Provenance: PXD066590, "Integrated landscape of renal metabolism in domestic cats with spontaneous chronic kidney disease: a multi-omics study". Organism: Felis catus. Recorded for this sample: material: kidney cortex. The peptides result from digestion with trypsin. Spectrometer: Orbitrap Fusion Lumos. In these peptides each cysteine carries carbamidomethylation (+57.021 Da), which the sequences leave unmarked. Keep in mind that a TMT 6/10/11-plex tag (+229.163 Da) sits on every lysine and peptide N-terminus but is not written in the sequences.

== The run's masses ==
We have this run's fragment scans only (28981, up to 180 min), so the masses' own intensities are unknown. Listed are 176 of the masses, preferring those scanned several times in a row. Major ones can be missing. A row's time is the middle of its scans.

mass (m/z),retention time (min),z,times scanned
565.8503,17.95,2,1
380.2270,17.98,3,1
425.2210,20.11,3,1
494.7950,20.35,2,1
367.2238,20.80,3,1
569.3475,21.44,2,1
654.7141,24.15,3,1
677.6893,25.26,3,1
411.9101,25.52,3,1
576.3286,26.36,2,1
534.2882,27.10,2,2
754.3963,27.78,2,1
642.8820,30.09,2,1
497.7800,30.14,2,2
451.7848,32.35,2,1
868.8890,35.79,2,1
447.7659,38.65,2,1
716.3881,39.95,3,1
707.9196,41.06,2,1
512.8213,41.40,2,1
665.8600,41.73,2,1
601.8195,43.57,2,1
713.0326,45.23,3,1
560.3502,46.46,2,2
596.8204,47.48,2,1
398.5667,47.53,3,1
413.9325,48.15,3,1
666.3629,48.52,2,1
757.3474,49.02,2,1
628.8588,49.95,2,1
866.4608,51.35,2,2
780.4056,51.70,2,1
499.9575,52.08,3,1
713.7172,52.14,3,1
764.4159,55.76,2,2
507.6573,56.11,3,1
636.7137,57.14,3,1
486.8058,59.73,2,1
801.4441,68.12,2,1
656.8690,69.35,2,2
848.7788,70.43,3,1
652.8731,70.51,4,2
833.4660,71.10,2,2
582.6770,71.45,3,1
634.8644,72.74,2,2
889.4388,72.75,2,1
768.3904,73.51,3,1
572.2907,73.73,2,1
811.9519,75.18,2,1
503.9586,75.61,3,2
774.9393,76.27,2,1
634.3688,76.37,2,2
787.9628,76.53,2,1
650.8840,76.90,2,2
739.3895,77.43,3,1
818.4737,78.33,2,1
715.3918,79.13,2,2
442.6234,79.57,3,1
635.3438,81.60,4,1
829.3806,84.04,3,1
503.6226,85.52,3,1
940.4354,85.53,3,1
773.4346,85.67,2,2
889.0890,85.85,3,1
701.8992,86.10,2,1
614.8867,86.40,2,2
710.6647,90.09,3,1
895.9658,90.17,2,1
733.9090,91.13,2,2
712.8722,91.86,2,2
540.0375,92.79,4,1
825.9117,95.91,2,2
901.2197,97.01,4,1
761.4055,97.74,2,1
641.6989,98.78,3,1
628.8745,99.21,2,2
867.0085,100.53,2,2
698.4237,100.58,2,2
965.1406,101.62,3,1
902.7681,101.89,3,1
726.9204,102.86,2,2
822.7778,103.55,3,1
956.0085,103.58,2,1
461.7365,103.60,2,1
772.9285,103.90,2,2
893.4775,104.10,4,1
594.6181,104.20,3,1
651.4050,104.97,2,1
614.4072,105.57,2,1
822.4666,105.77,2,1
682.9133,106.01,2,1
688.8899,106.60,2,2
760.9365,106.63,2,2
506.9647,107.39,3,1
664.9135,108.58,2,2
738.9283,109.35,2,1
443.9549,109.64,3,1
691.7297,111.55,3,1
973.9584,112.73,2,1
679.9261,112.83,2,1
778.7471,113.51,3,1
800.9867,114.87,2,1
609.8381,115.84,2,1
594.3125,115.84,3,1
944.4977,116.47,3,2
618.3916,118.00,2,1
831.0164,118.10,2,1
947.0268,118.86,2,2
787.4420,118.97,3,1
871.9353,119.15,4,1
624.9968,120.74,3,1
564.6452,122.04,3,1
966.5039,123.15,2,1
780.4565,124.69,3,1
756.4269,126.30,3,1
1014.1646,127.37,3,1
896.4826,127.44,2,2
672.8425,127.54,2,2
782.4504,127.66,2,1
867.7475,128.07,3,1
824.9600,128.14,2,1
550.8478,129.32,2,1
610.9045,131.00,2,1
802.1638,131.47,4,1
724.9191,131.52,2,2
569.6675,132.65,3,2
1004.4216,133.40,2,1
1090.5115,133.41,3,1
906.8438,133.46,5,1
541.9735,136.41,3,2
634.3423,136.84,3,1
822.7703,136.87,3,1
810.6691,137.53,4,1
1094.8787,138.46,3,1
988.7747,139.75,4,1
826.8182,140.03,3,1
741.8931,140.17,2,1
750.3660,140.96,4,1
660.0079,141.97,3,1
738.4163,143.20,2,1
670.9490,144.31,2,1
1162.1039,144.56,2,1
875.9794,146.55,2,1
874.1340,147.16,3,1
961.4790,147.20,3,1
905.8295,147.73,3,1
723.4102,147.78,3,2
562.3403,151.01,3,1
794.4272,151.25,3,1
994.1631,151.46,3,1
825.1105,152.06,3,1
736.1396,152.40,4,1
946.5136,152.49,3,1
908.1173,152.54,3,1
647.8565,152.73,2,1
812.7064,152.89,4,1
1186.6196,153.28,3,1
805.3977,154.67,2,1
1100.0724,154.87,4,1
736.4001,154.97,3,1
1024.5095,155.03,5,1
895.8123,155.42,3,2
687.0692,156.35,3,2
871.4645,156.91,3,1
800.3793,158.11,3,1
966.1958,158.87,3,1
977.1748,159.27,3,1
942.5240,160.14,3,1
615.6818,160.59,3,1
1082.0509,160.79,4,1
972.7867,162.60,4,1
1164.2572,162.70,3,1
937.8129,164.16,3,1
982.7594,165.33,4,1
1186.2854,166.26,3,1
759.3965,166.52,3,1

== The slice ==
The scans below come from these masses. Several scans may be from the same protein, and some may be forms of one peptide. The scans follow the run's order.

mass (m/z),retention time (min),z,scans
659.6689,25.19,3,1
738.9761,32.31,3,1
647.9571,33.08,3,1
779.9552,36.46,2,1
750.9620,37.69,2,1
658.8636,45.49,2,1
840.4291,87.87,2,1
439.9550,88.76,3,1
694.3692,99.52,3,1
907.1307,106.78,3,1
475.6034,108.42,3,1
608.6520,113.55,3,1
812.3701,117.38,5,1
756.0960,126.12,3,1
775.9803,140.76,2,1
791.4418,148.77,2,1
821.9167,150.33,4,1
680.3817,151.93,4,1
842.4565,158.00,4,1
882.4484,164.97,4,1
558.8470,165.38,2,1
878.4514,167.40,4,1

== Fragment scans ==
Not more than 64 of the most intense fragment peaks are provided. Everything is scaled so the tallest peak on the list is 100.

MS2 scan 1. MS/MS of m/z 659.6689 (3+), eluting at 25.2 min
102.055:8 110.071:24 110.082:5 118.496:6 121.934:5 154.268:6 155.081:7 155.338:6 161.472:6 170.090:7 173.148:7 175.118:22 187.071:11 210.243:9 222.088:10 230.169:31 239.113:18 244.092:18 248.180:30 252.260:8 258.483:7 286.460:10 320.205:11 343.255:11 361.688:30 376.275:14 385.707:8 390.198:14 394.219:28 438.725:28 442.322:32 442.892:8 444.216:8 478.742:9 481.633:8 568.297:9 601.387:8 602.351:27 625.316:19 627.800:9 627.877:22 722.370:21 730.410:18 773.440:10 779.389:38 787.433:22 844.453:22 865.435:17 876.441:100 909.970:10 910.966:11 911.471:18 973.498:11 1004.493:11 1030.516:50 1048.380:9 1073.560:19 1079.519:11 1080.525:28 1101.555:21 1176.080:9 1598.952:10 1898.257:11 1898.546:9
What each peak is: 102.055 -> Imm-E; 110.071 -> Imm-H; 155.081 -> internal PG; 175.118 -> y1; 187.071 -> internal GE; 230.169 -> intact tag; 244.092 -> internal GGE; 343.255 -> b1; 361.688 -> y7^2+; 390.198 -> y8^2+; 438.725 -> y9^2+; 442.322 -> b2; 568.297 -> y5; 602.351 -> b3; 625.316 -> y6; 722.370 -> y7; 730.410 -> b4; 779.389 -> y8; 787.433 -> b5; 844.453 -> b6; 876.441 -> y9; 973.498 -> b7; 1004.493 -> y11; 1030.516 -> b8; 1073.560 -> a9; 1101.555 -> b9
Shortlist: {"LVCQGGEGAPGPGAGQHR": 0.99}
Source protein: hypoxia-inducible factor-proline dioxygenase (EGLN1, A0ABI7XJX6)

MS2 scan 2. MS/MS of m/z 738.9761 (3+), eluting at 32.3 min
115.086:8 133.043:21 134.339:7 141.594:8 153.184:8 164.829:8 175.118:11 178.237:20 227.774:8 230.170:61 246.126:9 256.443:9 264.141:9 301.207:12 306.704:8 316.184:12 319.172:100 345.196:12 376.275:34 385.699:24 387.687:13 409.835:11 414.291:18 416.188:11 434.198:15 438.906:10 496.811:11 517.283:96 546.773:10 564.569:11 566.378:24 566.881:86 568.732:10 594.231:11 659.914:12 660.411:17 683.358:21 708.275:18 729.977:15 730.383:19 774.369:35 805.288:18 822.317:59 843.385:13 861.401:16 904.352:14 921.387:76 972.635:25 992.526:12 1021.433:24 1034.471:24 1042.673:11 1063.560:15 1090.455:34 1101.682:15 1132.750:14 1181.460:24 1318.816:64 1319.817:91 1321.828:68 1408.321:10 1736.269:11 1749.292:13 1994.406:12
What each peak is: 133.043 -> Imm-C(cam); 175.118 -> y1; 230.170 -> intact tag; 319.172 -> y3; 416.188 -> y4-18; 434.198 -> y4; 517.283 -> b3; 594.231 -> y5; 708.275 -> y6; 774.369 -> b5; 805.288 -> y7-17; 822.317 -> y7; 843.385 -> b6-18; 861.401 -> b6; 904.352 -> y8-17; 921.387 -> y8; 1021.433 -> b7; 1034.471 -> y9; 1181.460 -> b8
Shortlist: {"GETPCSCCIVNNCN(deam)GSR": 0.99}
Source protein: Carbohydrate kinase PfkB domain-containing protein (KHK, A0ABI7XFM4)

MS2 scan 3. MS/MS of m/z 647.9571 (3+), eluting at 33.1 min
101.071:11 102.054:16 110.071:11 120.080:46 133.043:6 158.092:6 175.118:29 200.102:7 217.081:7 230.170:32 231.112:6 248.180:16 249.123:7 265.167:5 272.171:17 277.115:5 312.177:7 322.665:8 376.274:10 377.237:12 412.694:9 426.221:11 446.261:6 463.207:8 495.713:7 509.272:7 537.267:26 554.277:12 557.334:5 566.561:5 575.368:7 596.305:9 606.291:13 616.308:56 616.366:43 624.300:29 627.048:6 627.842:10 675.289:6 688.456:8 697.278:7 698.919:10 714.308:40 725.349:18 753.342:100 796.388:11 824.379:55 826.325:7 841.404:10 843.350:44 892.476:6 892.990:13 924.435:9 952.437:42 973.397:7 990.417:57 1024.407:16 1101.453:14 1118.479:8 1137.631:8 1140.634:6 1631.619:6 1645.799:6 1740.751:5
What each peak is: 101.071 -> Imm-Q; 102.054 -> Imm-E; 110.071 -> Imm-H; 120.080 -> Imm-F; 133.043 -> Imm-C(cam); 158.092 -> y1-17; 175.118 -> y1; 200.102 -> internal AQ; 217.081 -> internal SE; 230.170 -> intact tag; 249.123 -> internal FE-28; 277.115 -> internal FE; 312.177 -> y2; 377.237 -> b1; 426.221 -> y3; 495.713 -> y7^2+; 509.272 -> a2; 537.267 -> b2; 554.277 -> y4; 596.305 -> a3; 606.291 -> b3-18; 624.300 -> b3; 697.278 -> y5-17; 714.308 -> y5; 725.349 -> a4; 753.342 -> b4; 796.388 -> a5; 824.379 -> b5; 826.325 -> y6-17; 843.350 -> y6; 952.437 -> b6; 973.397 -> y7-17; 990.417 -> y7; 1101.453 -> y8-17; 1118.479 -> y8
Shortlist: {"FCSEAQFECQNHR": 0.99}
Source protein: EGF-like domain-containing protein (LRP1, A0ABI7YCZ1)

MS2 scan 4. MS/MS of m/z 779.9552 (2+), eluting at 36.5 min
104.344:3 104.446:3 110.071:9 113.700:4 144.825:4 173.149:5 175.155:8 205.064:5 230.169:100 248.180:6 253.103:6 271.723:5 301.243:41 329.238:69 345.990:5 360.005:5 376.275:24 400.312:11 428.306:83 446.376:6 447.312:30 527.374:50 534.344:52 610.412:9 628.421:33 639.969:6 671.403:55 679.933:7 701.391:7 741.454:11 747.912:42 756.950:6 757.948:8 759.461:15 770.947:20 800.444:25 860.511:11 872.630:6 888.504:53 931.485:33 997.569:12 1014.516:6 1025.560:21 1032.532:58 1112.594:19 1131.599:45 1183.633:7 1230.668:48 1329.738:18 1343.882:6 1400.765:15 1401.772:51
What each peak is: 110.071 -> Imm-H; 230.169 -> intact tag; 301.243 -> a1; 329.238 -> b1; 376.275 -> y1; 400.312 -> a2; 428.306 -> b2; 447.312 -> y2; 527.374 -> b3; 534.344 -> y3; 610.412 -> b4-18; 628.421 -> b4; 671.403 -> y4; 741.454 -> b5-18; 759.461 -> b5; 770.947 -> parent-18^2+; 800.444 -> y5; 860.511 -> a6; 888.504 -> b6; 931.485 -> y6; 997.569 -> a7; 1014.516 -> y7-18; 1025.560 -> b7; 1032.532 -> y7; 1112.594 -> b8; 1131.599 -> y8; 1183.633 -> b9; 1230.668 -> y9
Shortlist: {"VVVTMEHSAK": 0.99}
Source protein: Succinyl-CoA:3-ketoacid-coenzyme A transferase (OXCT1, A0ABI7Z214)

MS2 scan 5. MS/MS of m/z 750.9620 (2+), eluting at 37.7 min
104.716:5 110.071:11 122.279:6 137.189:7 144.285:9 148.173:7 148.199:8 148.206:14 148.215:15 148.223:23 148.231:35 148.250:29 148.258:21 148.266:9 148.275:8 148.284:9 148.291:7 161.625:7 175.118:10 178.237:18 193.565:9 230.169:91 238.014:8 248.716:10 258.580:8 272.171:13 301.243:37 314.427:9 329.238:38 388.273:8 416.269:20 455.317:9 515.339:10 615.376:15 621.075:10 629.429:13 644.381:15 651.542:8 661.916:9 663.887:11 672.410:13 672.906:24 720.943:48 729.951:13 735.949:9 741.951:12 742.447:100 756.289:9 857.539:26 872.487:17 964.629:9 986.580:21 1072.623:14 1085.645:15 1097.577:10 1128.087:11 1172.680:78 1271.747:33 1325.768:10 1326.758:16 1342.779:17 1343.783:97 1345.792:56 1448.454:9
What each peak is: 175.118 -> y1; 230.169 -> intact tag; 272.171 -> y2; 301.243 -> a1; 329.238 -> b1; 388.273 -> a2; 416.269 -> b2; 515.339 -> b3; 615.376 -> b7^2+; 629.429 -> y3; 644.381 -> b4; 741.951 -> parent-18^2+; 742.447 -> parent-17^2+; 857.539 -> y5; 872.487 -> b6; 986.580 -> y6; 1085.645 -> y7; 1172.680 -> y8
Shortlist: {"VSVEVEKPR": 0.99}
Source protein: Carbohydrate kinase PfkB domain-containing protein (KHK, A0ABI7XFM4)

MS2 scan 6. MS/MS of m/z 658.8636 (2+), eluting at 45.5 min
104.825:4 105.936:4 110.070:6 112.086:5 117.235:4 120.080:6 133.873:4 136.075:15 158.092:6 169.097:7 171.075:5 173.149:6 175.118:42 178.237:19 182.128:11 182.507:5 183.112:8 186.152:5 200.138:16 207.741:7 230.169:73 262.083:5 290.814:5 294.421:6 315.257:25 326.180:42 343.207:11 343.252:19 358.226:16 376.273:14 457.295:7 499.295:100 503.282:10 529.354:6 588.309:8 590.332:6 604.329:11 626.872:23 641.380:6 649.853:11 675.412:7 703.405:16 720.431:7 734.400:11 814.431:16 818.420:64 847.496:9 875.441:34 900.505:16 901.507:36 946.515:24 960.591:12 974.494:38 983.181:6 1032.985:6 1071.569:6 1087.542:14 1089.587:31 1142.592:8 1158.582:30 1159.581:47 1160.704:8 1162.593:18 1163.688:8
What each peak is: 112.086 -> Imm-R-17; 158.092 -> y1-17; 175.118 -> y1; 230.169 -> intact tag; 315.257 -> a1; 326.180 -> y3-17; 343.207 -> y3; 343.252 -> b1; 499.295 -> y5; 503.282 -> b2; 604.329 -> b3; 649.853 -> parent-18^2+; 703.405 -> b4; 814.431 -> y8; 818.420 -> b5; 875.441 -> b6; 1071.569 -> b8; 1142.592 -> b9
Shortlist: {"ICTVDGVPAR": 0.99}
Source protein: RAS related (RRAS, A0ABI7ZNF5)

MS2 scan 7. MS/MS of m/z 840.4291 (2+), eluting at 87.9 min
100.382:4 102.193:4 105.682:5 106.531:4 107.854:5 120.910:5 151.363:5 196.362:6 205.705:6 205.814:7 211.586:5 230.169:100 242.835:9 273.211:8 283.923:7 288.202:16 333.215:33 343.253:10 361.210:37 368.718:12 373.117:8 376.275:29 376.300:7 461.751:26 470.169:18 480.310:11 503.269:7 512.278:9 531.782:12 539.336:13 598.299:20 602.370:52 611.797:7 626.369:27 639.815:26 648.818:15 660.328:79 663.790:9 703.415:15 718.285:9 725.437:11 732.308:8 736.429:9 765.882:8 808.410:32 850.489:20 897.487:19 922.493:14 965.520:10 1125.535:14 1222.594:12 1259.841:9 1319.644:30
What each peak is: 230.169 -> intact tag; 333.215 -> a1; 361.210 -> b1; 373.117 -> internal PCD; 376.275 -> y1; 470.169 -> internal PPCD; 602.370 -> y3; 611.797 -> y8^2+; 660.328 -> y9^2+; 703.415 -> y4; 718.285 -> internal PPCDFT; 850.489 -> y5; 965.520 -> y6; 1125.535 -> y7; 1222.594 -> y8; 1319.644 -> y9
Shortlist: {"MPPCDFTPEK": 0.99}
Source protein: Prolactin receptor (PRLR, A0ABI7XZK8)

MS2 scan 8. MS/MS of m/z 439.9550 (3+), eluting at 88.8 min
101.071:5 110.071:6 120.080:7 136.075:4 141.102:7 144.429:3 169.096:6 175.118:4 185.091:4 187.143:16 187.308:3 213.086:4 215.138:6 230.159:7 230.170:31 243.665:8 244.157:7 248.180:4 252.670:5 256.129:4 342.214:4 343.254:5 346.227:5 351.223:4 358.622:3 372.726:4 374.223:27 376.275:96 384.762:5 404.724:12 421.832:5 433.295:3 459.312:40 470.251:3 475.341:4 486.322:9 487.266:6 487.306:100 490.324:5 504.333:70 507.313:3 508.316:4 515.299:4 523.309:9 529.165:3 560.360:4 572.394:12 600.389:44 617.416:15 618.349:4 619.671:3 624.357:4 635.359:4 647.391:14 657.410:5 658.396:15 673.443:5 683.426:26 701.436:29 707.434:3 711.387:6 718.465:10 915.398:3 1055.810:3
What each peak is: 101.071 -> Imm-Q; 187.143 -> internal IT-28; 215.138 -> internal IT; 230.170 -> intact tag; 244.157 -> y2-17^2+; 252.670 -> y2^2+; 346.227 -> a2; 351.223 -> y4-17^2+; 374.223 -> b2; 376.275 -> y1; 459.312 -> a3; 486.322 -> y2-18; 487.306 -> b3; 504.333 -> y2; 572.394 -> a4; 600.389 -> b4; 617.416 -> y3; 673.443 -> a5; 683.426 -> b5-18; 701.436 -> b5; 718.465 -> y4
Shortlist: {"GSLITLQK": 0.99}
Source protein: Aspartate beta-hydroxylase (ASPH, A0ABI7WJA8)

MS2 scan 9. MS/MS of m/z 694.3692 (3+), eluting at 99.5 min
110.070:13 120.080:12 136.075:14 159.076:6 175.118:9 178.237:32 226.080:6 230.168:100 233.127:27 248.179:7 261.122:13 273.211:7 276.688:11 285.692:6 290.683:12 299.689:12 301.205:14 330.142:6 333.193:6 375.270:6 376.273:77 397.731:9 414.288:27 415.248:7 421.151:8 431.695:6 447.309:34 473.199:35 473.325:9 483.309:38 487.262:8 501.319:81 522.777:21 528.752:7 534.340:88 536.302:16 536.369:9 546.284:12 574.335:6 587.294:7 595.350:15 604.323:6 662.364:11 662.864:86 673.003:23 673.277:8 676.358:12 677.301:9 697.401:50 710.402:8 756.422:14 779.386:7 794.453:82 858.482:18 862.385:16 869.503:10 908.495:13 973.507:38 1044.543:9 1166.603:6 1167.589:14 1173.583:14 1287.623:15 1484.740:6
What each peak is: 136.075 -> Imm-Y; 159.076 -> internal SA; 230.168 -> intact tag; 233.127 -> internal PY-28; 261.122 -> internal PY; 273.211 -> a1; 301.205 -> b1; 376.273 -> y1; 397.731 -> y5^2+; 414.288 -> b2; 447.309 -> y2; 473.199 -> internal PPYD; 473.325 -> a3; 483.309 -> b3-18; 501.319 -> b3; 534.340 -> y3; 673.277 -> internal PPYDAE; 697.401 -> y4; 794.453 -> y5; 858.482 -> b6; 908.495 -> y6; 973.507 -> b7; 1044.543 -> b8; 1173.583 -> b9; 1287.623 -> b10
Shortlist: {"ALSPPYDAENPYSAK": 0.99}
Source protein: Netrin 4 (NTN4, A0ABI7ZYD2)

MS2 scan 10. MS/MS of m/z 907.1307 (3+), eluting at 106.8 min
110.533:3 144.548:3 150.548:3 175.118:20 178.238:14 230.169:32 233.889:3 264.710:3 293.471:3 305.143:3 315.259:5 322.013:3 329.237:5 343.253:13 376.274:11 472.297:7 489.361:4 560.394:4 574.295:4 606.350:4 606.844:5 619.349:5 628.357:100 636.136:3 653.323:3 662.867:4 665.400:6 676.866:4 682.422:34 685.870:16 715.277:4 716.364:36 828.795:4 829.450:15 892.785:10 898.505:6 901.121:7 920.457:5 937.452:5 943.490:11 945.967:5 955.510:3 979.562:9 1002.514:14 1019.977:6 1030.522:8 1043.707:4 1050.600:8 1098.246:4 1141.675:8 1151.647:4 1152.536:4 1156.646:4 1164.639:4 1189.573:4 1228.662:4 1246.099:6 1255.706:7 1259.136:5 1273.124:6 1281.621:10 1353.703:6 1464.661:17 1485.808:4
What each peak is: 175.118 -> y1; 230.169 -> intact tag; 315.259 -> a1; 343.253 -> b1; 472.297 -> b2; 619.349 -> y12-18^2+; 628.357 -> y12^2+; 665.400 -> y6-17; 676.866 -> y13-18^2+; 682.422 -> y6; 685.870 -> y13^2+; 716.364 -> b4; 829.450 -> b5; 901.121 -> parent-18^3+; 937.452 -> y18-17^2+; 943.490 -> b6; 945.967 -> y18^2+; 979.562 -> y9-17; 1002.514 -> y19^2+; 1030.522 -> b7; 1050.600 -> y10-17; 1151.647 -> y11-17; 1255.706 -> y12; 1273.124 -> b22^2+; 1353.703 -> y13-17; 1464.661 -> b11
Shortlist: {"LEEDINSSMTN(deam)STAASRPPVTLR": 0.90}
Source protein: K Homology domain-containing protein (PCBP1, A0ABI7ZIM8)

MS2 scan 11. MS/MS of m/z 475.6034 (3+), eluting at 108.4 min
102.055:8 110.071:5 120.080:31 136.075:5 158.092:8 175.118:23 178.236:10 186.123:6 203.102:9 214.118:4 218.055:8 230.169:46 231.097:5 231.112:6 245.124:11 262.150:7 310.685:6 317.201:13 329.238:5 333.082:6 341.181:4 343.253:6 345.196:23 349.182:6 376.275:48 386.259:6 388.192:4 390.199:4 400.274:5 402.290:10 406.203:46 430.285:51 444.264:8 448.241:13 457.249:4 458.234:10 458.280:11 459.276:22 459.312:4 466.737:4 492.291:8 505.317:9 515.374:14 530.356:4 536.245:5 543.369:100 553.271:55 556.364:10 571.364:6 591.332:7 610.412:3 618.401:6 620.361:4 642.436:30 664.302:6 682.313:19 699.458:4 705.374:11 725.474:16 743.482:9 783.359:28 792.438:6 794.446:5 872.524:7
What each peak is: 102.055 -> Imm-E; 120.080 -> Imm-F; 158.092 -> y1-17; 175.118 -> y1; 203.102 -> internal TE-28; 230.169 -> intact tag; 231.097 -> internal TE; 245.124 -> y2-17; 262.150 -> y2; 317.201 -> b1; 349.182 -> y3; 388.192 -> y4-18; 402.290 -> a2; 406.203 -> y4; 430.285 -> b2; 515.374 -> a3; 536.245 -> y5-17; 543.369 -> b3; 553.271 -> y5; 642.436 -> b4; 664.302 -> y6-18; 682.313 -> y6; 725.474 -> b5-18; 743.482 -> b5; 783.359 -> y7; 872.524 -> b6
Shortlist: {"SLLVTEFGSSR": 0.99}
Source protein: Inositol-1-monophosphatase (IMPA1, A0ABI7W7E2)

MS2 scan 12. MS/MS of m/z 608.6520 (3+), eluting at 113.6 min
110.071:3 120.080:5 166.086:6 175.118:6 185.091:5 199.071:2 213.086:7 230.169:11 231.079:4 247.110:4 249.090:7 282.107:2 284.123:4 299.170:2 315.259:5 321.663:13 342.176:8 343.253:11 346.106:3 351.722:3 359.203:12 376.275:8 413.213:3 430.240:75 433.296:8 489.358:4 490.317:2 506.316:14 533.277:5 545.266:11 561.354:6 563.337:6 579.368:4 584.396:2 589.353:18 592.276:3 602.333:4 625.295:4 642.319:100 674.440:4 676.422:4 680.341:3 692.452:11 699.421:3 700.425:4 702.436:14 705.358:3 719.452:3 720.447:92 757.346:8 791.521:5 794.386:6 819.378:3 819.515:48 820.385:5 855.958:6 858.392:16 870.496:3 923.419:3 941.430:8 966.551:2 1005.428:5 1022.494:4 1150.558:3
What each peak is: 175.118 -> y1; 185.091 -> internal PS; 213.086 -> internal DP; 230.169 -> intact tag; 231.079 -> internal M(ox)T-18; 247.110 -> internal VM(ox); 249.090 -> internal M(ox)T; 284.123 -> internal PDA; 315.259 -> a1; 321.663 -> y6^2+; 342.176 -> y3-17; 343.253 -> b1; 359.203 -> y3; 413.213 -> y4-17; 430.240 -> y4; 506.316 -> b2; 545.266 -> y5; 579.368 -> a3; 589.353 -> b3-18; 625.295 -> y6-17; 642.319 -> y6; 692.452 -> a4; 702.436 -> b4-18; 720.447 -> b4; 757.346 -> y7; 791.521 -> a5; 819.515 -> b5; 858.392 -> y8; 941.430 -> y9-64; 966.551 -> b6; 1005.428 -> y9
Shortlist: {"LYTLVM(ox)TDPDAPSR": 0.99}
Source protein: Phosphatidylethanolamine-binding protein 1 (PEBP1, A0ABI7Z938)

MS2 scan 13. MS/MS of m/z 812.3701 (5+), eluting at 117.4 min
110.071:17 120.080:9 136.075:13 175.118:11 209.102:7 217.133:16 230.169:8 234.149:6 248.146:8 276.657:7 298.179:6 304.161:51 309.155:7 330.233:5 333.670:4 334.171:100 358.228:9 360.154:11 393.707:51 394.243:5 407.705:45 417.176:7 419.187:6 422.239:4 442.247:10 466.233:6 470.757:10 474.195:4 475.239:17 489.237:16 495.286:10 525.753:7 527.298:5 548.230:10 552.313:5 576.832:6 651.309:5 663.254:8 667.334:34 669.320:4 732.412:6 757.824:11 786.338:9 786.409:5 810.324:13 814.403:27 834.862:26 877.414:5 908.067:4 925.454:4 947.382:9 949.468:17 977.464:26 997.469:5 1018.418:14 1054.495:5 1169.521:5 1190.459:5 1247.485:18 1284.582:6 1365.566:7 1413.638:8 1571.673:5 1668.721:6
What each peak is: 110.071 -> Imm-H; 120.080 -> Imm-F; 136.075 -> Imm-Y; 175.118 -> y1; 209.102 -> internal AH; 230.169 -> intact tag; 248.146 -> b3^2+; 276.657 -> b4^2+; 304.161 -> y2; 309.155 -> internal PGPG; 330.233 -> a2; 334.171 -> b5^2+; 358.228 -> b2; 360.154 -> internal PFD; 407.705 -> b6^2+; 417.176 -> internal PFDG; 419.187 -> y3; 422.239 -> internal PGPGL; 474.195 -> y7^2+; 489.237 -> b7^2+; 495.286 -> b3; 548.230 -> y4; 552.313 -> b4; 663.254 -> y5; 667.334 -> b5; 757.824 -> y14^2+; 786.338 -> y15^2+; 786.409 -> a6; 810.324 -> y6; 814.403 -> b6; 834.862 -> y16^2+; 908.067 -> y27^3+; 947.382 -> y7; 949.468 -> a7; 977.464 -> b7; 1018.418 -> y8; 1190.459 -> y10; 1247.485 -> y11; 1571.673 -> y15; 1668.721 -> y16
Shortlist: {"GAHGDFYPFDGPGGTLAHAYEPGPGLGGDAHFDEDER": 0.99}
Source protein: Matrilysin (MMP7, P55032)

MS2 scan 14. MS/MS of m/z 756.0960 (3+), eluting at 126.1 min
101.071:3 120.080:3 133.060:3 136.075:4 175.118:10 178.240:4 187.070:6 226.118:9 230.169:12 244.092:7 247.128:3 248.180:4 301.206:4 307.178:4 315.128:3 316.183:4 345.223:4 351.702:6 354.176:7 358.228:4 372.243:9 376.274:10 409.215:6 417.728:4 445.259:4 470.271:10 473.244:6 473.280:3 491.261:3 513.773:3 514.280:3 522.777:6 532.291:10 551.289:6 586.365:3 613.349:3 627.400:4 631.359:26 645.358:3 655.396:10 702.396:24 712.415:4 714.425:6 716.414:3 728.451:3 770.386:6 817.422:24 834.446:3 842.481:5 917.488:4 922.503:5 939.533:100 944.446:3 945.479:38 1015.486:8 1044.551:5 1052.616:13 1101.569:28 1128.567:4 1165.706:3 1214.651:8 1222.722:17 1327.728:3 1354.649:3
What each peak is: 101.071 -> Imm-Q; 175.118 -> y1; 187.070 -> internal AD; 226.118 -> internal PQ; 230.169 -> intact tag; 244.092 -> internal DQ; 315.128 -> internal ADQ; 345.223 -> y3; 354.176 -> internal PQQ; 358.228 -> b1; 445.259 -> b2; 470.271 -> y8^2+; 473.280 -> y4; 514.280 -> b3-18; 532.291 -> b3; 586.365 -> y5; 613.349 -> b4-18; 631.359 -> b4; 702.396 -> b5; 714.425 -> y6; 817.422 -> b6; 842.481 -> y7; 917.488 -> a7; 922.503 -> y8-17; 939.533 -> y8; 945.479 -> b7; 1044.551 -> b8; 1052.616 -> y9; 1101.569 -> b9; 1165.706 -> y10; 1214.651 -> b10; 1222.722 -> y11; 1327.728 -> b11
Shortlist: {"QSSVADQVGLLPQQLQAVR": 0.99}
Source protein: SUN domain-containing protein (SUN2, A0ABI7YQ98)

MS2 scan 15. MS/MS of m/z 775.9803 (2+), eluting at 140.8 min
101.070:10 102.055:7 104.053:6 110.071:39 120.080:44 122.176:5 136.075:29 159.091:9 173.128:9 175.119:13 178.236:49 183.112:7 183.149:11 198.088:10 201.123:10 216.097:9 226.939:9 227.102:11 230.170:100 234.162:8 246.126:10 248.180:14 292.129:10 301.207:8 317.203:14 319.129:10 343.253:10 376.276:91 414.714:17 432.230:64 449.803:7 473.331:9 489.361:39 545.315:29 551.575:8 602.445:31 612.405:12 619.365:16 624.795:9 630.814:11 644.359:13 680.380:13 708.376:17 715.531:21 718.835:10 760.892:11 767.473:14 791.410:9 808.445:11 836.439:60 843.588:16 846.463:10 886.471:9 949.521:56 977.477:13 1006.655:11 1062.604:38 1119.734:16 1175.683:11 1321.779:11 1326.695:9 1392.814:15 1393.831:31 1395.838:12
What each peak is: 101.070 -> Imm-Q; 136.075 -> Imm-Y; 230.170 -> intact tag; 292.129 -> internal YQ; 317.203 -> b1; 376.276 -> y1; 432.230 -> b2; 489.361 -> y2; 545.315 -> b3; 602.445 -> y3; 680.380 -> a4; 708.376 -> b4; 715.531 -> y4; 767.473 -> parent-17^2+; 808.445 -> a5; 836.439 -> b5; 843.588 -> y5; 949.521 -> b6; 1006.655 -> y6; 1062.604 -> b7; 1119.734 -> y7; 1175.683 -> b8
Shortlist: {"SDLYQIILK": 0.99}
Source protein: Calpain-1 catalytic subunit (IARS1, A0ABI7ZY33)

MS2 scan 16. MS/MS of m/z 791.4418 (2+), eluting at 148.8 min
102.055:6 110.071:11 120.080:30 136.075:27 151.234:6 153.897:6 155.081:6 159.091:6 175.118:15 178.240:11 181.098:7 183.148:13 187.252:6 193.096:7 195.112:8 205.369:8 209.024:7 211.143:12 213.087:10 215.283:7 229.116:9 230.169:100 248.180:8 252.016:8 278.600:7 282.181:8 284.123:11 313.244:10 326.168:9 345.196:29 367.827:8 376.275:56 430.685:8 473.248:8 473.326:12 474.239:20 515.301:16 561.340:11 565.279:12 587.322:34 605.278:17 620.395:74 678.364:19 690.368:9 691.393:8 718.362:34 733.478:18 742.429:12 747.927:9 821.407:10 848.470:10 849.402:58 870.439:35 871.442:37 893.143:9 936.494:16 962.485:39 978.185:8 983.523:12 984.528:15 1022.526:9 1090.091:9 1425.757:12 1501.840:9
What each peak is: 102.055 -> Imm-E; 120.080 -> Imm-F; 230.169 -> intact tag; 345.196 -> b1; 376.275 -> y1; 605.278 -> b3; 620.395 -> y3; 690.368 -> a4; 718.362 -> b4; 733.478 -> y4; 821.407 -> a5; 849.402 -> b5; 962.485 -> b6
Shortlist: {"DMELMLPFK": 0.98}
Source protein: Epoxide hydrolase N-terminal domain-containing protein (EPHX1, A0ABI7WRD4)

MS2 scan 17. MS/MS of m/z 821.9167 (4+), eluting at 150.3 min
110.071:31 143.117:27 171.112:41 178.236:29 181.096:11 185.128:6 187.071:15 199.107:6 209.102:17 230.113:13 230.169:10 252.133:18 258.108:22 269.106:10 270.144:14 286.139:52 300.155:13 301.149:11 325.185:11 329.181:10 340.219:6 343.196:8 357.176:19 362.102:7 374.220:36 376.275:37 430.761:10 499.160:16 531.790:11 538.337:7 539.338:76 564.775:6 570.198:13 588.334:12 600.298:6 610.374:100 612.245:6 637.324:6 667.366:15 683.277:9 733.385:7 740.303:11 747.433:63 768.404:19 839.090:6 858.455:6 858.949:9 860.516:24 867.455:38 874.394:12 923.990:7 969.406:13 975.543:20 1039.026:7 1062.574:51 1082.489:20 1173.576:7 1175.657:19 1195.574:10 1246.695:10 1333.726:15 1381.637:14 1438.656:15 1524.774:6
What each peak is: none made
Shortlist: none found

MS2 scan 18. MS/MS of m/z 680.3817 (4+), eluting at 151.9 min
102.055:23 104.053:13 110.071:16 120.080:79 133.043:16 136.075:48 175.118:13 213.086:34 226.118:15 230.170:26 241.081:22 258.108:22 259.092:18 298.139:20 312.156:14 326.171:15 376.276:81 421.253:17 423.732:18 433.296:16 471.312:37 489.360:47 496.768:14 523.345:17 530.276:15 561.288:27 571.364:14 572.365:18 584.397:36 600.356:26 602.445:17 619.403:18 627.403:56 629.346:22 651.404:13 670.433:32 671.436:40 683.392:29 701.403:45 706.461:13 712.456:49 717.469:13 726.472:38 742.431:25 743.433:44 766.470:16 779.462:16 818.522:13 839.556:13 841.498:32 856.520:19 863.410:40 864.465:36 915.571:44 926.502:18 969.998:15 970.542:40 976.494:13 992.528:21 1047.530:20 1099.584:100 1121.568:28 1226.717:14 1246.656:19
What each peak is: 102.055 -> Imm-E; 136.075 -> Imm-Y; 230.170 -> intact tag; 312.156 -> internal PDV; 326.171 -> internal LPD; 376.276 -> y1; 471.312 -> b3; 489.360 -> y2; 572.365 -> a4; 600.356 -> b4; 602.445 -> y3; 683.392 -> b5-18; 701.403 -> b5; 717.469 -> y4; 818.522 -> y5; 864.465 -> b6; 915.571 -> y6; 992.528 -> b7; 1121.568 -> b8; 1226.717 -> y9
Shortlist: {"GAIETYQEVASLPDVPTDLLK as its M+1 isotope": 0.99}
Source protein: Aspartate beta-hydroxylase (ASPH, A0ABI7WJA8)

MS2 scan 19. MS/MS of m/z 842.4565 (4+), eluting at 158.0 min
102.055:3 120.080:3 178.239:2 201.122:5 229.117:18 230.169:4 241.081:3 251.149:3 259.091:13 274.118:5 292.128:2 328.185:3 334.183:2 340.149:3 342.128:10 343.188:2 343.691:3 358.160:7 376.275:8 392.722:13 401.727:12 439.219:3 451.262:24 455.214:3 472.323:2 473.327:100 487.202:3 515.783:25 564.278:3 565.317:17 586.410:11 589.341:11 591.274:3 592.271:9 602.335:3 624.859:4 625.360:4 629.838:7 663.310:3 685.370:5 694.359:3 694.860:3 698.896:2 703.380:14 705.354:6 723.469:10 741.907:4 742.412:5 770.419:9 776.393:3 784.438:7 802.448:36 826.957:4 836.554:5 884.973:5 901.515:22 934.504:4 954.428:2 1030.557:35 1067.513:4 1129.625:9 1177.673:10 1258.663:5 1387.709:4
What each peak is: 102.055 -> Imm-E; 120.080 -> Imm-F; 201.122 -> internal TV; 229.117 -> internal VE; 230.169 -> intact tag; 241.081 -> internal EE-18; 251.149 -> internal IH; 259.091 -> internal EE; 274.118 -> internal GSF-18; 292.128 -> internal GSF; 328.185 -> internal VVE; 340.149 -> internal EVE-18; 342.128 -> internal PED; 358.160 -> internal EVE; 376.275 -> y1; 455.214 -> internal PEDI; 473.327 -> y2; 487.202 -> internal EVEE; 586.410 -> y3; 589.341 -> y8^2+; 592.271 -> internal PEDIH; 602.335 -> b4; 624.859 -> y9^2+; 625.360 -> y9^2+ isotope; 685.370 -> b5-18; 703.380 -> b5; 705.354 -> internal PEDIHI; 723.469 -> y4; 741.907 -> y11^2+; 742.412 -> y11^2+ isotope; 770.419 -> y12^2+; 784.438 -> b6-18; 802.448 -> b6; 826.957 -> y13^2+; 836.554 -> y5; 901.515 -> b7; 1030.557 -> b8; 1129.625 -> b9; 1177.673 -> y8; 1258.663 -> b10; 1387.709 -> b11
Shortlist: {"AAETTVVEVEEIVDIGSFAPEDIHIPK": 0.99}
Source protein: Succinyl-CoA:3-ketoacid-coenzyme A transferase (OXCT1, A0ABI7Z214)

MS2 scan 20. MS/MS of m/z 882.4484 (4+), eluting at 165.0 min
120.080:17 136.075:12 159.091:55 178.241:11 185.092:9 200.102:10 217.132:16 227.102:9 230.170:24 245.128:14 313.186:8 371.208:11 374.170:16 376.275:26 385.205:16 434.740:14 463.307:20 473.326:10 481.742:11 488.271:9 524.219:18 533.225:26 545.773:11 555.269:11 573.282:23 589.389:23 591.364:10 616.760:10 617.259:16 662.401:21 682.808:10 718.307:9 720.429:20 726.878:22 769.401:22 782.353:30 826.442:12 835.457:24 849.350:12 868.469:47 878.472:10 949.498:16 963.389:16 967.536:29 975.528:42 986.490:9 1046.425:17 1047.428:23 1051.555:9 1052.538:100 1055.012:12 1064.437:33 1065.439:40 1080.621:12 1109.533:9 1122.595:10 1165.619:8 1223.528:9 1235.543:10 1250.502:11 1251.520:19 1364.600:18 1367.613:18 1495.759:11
What each peak is: 120.080 -> Imm-F; 136.075 -> Imm-Y; 230.170 -> intact tag; 374.170 -> internal PFE; 376.275 -> y1; 463.307 -> y2; 488.271 -> y7^2+; 555.269 -> b3-18; 573.282 -> b3; 591.364 -> y3; 662.401 -> y4; 769.401 -> b5; 868.469 -> b6; 878.472 -> y6; 967.536 -> b7; 975.528 -> y7; 1080.621 -> b8; 1122.595 -> y8; 1495.759 -> y11
Shortlist: {"DNNPVVVLENELM(ox)YGVPFEFPSEAQSK": 0.99}
Source protein: Pyruvate dehydrogenase E1 component subunit beta (PDHB, A0ABI7YSZ8)

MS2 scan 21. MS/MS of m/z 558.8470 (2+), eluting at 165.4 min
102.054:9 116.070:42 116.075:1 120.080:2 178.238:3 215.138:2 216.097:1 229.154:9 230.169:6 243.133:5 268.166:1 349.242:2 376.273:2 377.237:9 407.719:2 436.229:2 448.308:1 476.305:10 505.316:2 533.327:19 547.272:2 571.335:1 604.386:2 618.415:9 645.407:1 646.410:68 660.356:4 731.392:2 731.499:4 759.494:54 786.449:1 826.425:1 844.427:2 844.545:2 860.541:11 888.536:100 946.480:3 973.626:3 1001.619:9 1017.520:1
What each peak is: 102.054 -> Imm-E; 116.070 -> y1; 120.080 -> Imm-F; 215.138 -> internal LE-28; 229.154 -> y2; 230.169 -> intact tag; 243.133 -> internal LE; 349.242 -> a1; 377.237 -> b1; 448.308 -> a2; 476.305 -> b2; 533.327 -> b3; 618.415 -> a4; 646.410 -> b4; 731.499 -> a5; 759.494 -> b5; 860.541 -> a6; 888.536 -> b6; 973.626 -> a7; 1001.619 -> b7
Shortlist: {"FVGLLELP": 0.99}
Source protein: Epoxide hydrolase N-terminal domain-containing protein (EPHX1, A0ABI7WRD4)

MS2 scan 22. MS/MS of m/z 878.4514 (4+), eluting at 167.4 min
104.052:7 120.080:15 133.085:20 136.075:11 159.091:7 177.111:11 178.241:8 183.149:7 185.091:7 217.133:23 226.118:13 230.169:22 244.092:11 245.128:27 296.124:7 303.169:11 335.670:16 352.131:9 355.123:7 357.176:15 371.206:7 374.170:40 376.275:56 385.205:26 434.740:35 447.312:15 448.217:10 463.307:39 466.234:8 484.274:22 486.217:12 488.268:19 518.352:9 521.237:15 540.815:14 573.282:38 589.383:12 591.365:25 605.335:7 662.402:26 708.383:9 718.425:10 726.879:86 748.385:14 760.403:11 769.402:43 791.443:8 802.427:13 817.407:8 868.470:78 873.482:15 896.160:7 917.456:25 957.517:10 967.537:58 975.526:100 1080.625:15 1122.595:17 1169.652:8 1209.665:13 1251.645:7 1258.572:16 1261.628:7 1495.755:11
Compared with scan 20, this peptide measures about 15.99 Da lighter. Recurring here: that scan's y1, y2, y3, y4, y7, y7^2+, y8 and y11.
What each peak is: 104.052 -> Imm-M; 120.080 -> Imm-F; 136.075 -> Imm-Y; 185.091 -> internal PS; 217.133 -> internal PF-28; 230.169 -> intact tag; 244.092 -> internal EN; 245.128 -> internal PF; 352.131 -> internal MYG; 357.176 -> internal LEN; 374.170 -> internal PFE; 376.275 -> y1; 463.307 -> y2; 486.217 -> internal LENE; 488.268 -> y7^2+; 521.237 -> internal PFEF; 573.282 -> b3; 591.365 -> y3; 662.402 -> y4; 748.385 -> y11^2+; 769.402 -> b5; 791.443 -> y5; 868.470 -> b6; 957.517 -> y7-18; 967.537 -> b7; 975.526 -> y7; 1080.625 -> b8; 1122.595 -> y8; 1209.665 -> b9; 1251.645 -> y9; 1495.755 -> y11
Shortlist: {"DNNPVVVLENELMYGVPFEFPSEAQSK": 0.99}
Source protein: Pyruvate dehydrogenase E1 component subunit beta (PDHB, A0ABI7YSZ8)

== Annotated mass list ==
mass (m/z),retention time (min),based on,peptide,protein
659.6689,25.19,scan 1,LVCQGGEGAPGPGAGQHR,EGLN1
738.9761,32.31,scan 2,GETPCSCCIVNNCN(deam)GSR,KHK
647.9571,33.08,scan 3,FCSEAQFECQNHR,LRP1
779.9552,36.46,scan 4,VVVTMEHSAK,OXCT1
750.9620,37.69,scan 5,VSVEVEKPR,KHK
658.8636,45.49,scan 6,ICTVDGVPAR,RRAS
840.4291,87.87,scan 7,MPPCDFTPEK,PRLR
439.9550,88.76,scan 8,GSLITLQK,ASPH
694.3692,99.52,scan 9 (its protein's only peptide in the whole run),ALSPPYDAENPYSAK,NTN4 (rests on one peptide)
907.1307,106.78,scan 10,LEEDINSSMTN(deam)STAASRPPVTLR,PCBP1
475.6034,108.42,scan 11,SLLVTEFGSSR,IMPA1
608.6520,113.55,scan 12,LYTLVM(ox)TDPDAPSR,PEBP1
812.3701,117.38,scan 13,GAHGDFYPFDGPGGTLAHAYEPGPGLGGDAHFDEDER,MMP7
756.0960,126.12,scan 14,QSSVADQVGLLPQQLQAVR,SUN2
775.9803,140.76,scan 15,SDLYQIILK,IARS1
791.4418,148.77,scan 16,DMELMLPFK,EPHX1
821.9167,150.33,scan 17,unlabelled,-
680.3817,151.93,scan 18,GAIETYQEVASLPDVPTDLLK as its M+1 isotope,ASPH
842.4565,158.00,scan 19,AAETTVVEVEEIVDIGSFAPEDIHIPK,OXCT1
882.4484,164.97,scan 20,DNNPVVVLENELM(ox)YGVPFEFPSEAQSK,PDHB
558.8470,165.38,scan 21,FVGLLELP,EPHX1
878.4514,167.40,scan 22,DNNPVVVLENELMYGVPFEFPSEAQSK,PDHB

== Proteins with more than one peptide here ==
- Scans 2 and 5: 2 peptides of Carbohydrate kinase PfkB domain-containing protein (KHK, A0ABI7XFM4). These scans cover residues 137-153 and 213-221 of its 343 residues.
- Scans 4 and 19: 2 peptides of Succinyl-CoA:3-ketoacid-coenzyme A transferase (OXCT1, A0ABI7Z214). These scans cover residues 237-263 and 437-446 of its 520 residues.
- Scans 8 and 18: 2 peptides of Aspartate beta-hydroxylase (ASPH, A0ABI7WJA8). These scans cover residues 420-440 and 458-465 of its 778 residues.
- Scans 16 and 21: 2 peptides of Epoxide hydrolase N-terminal domain-containing protein (EPHX1, A0ABI7WRD4). These scans cover residues 553-561 and 720-727 of its 727 residues.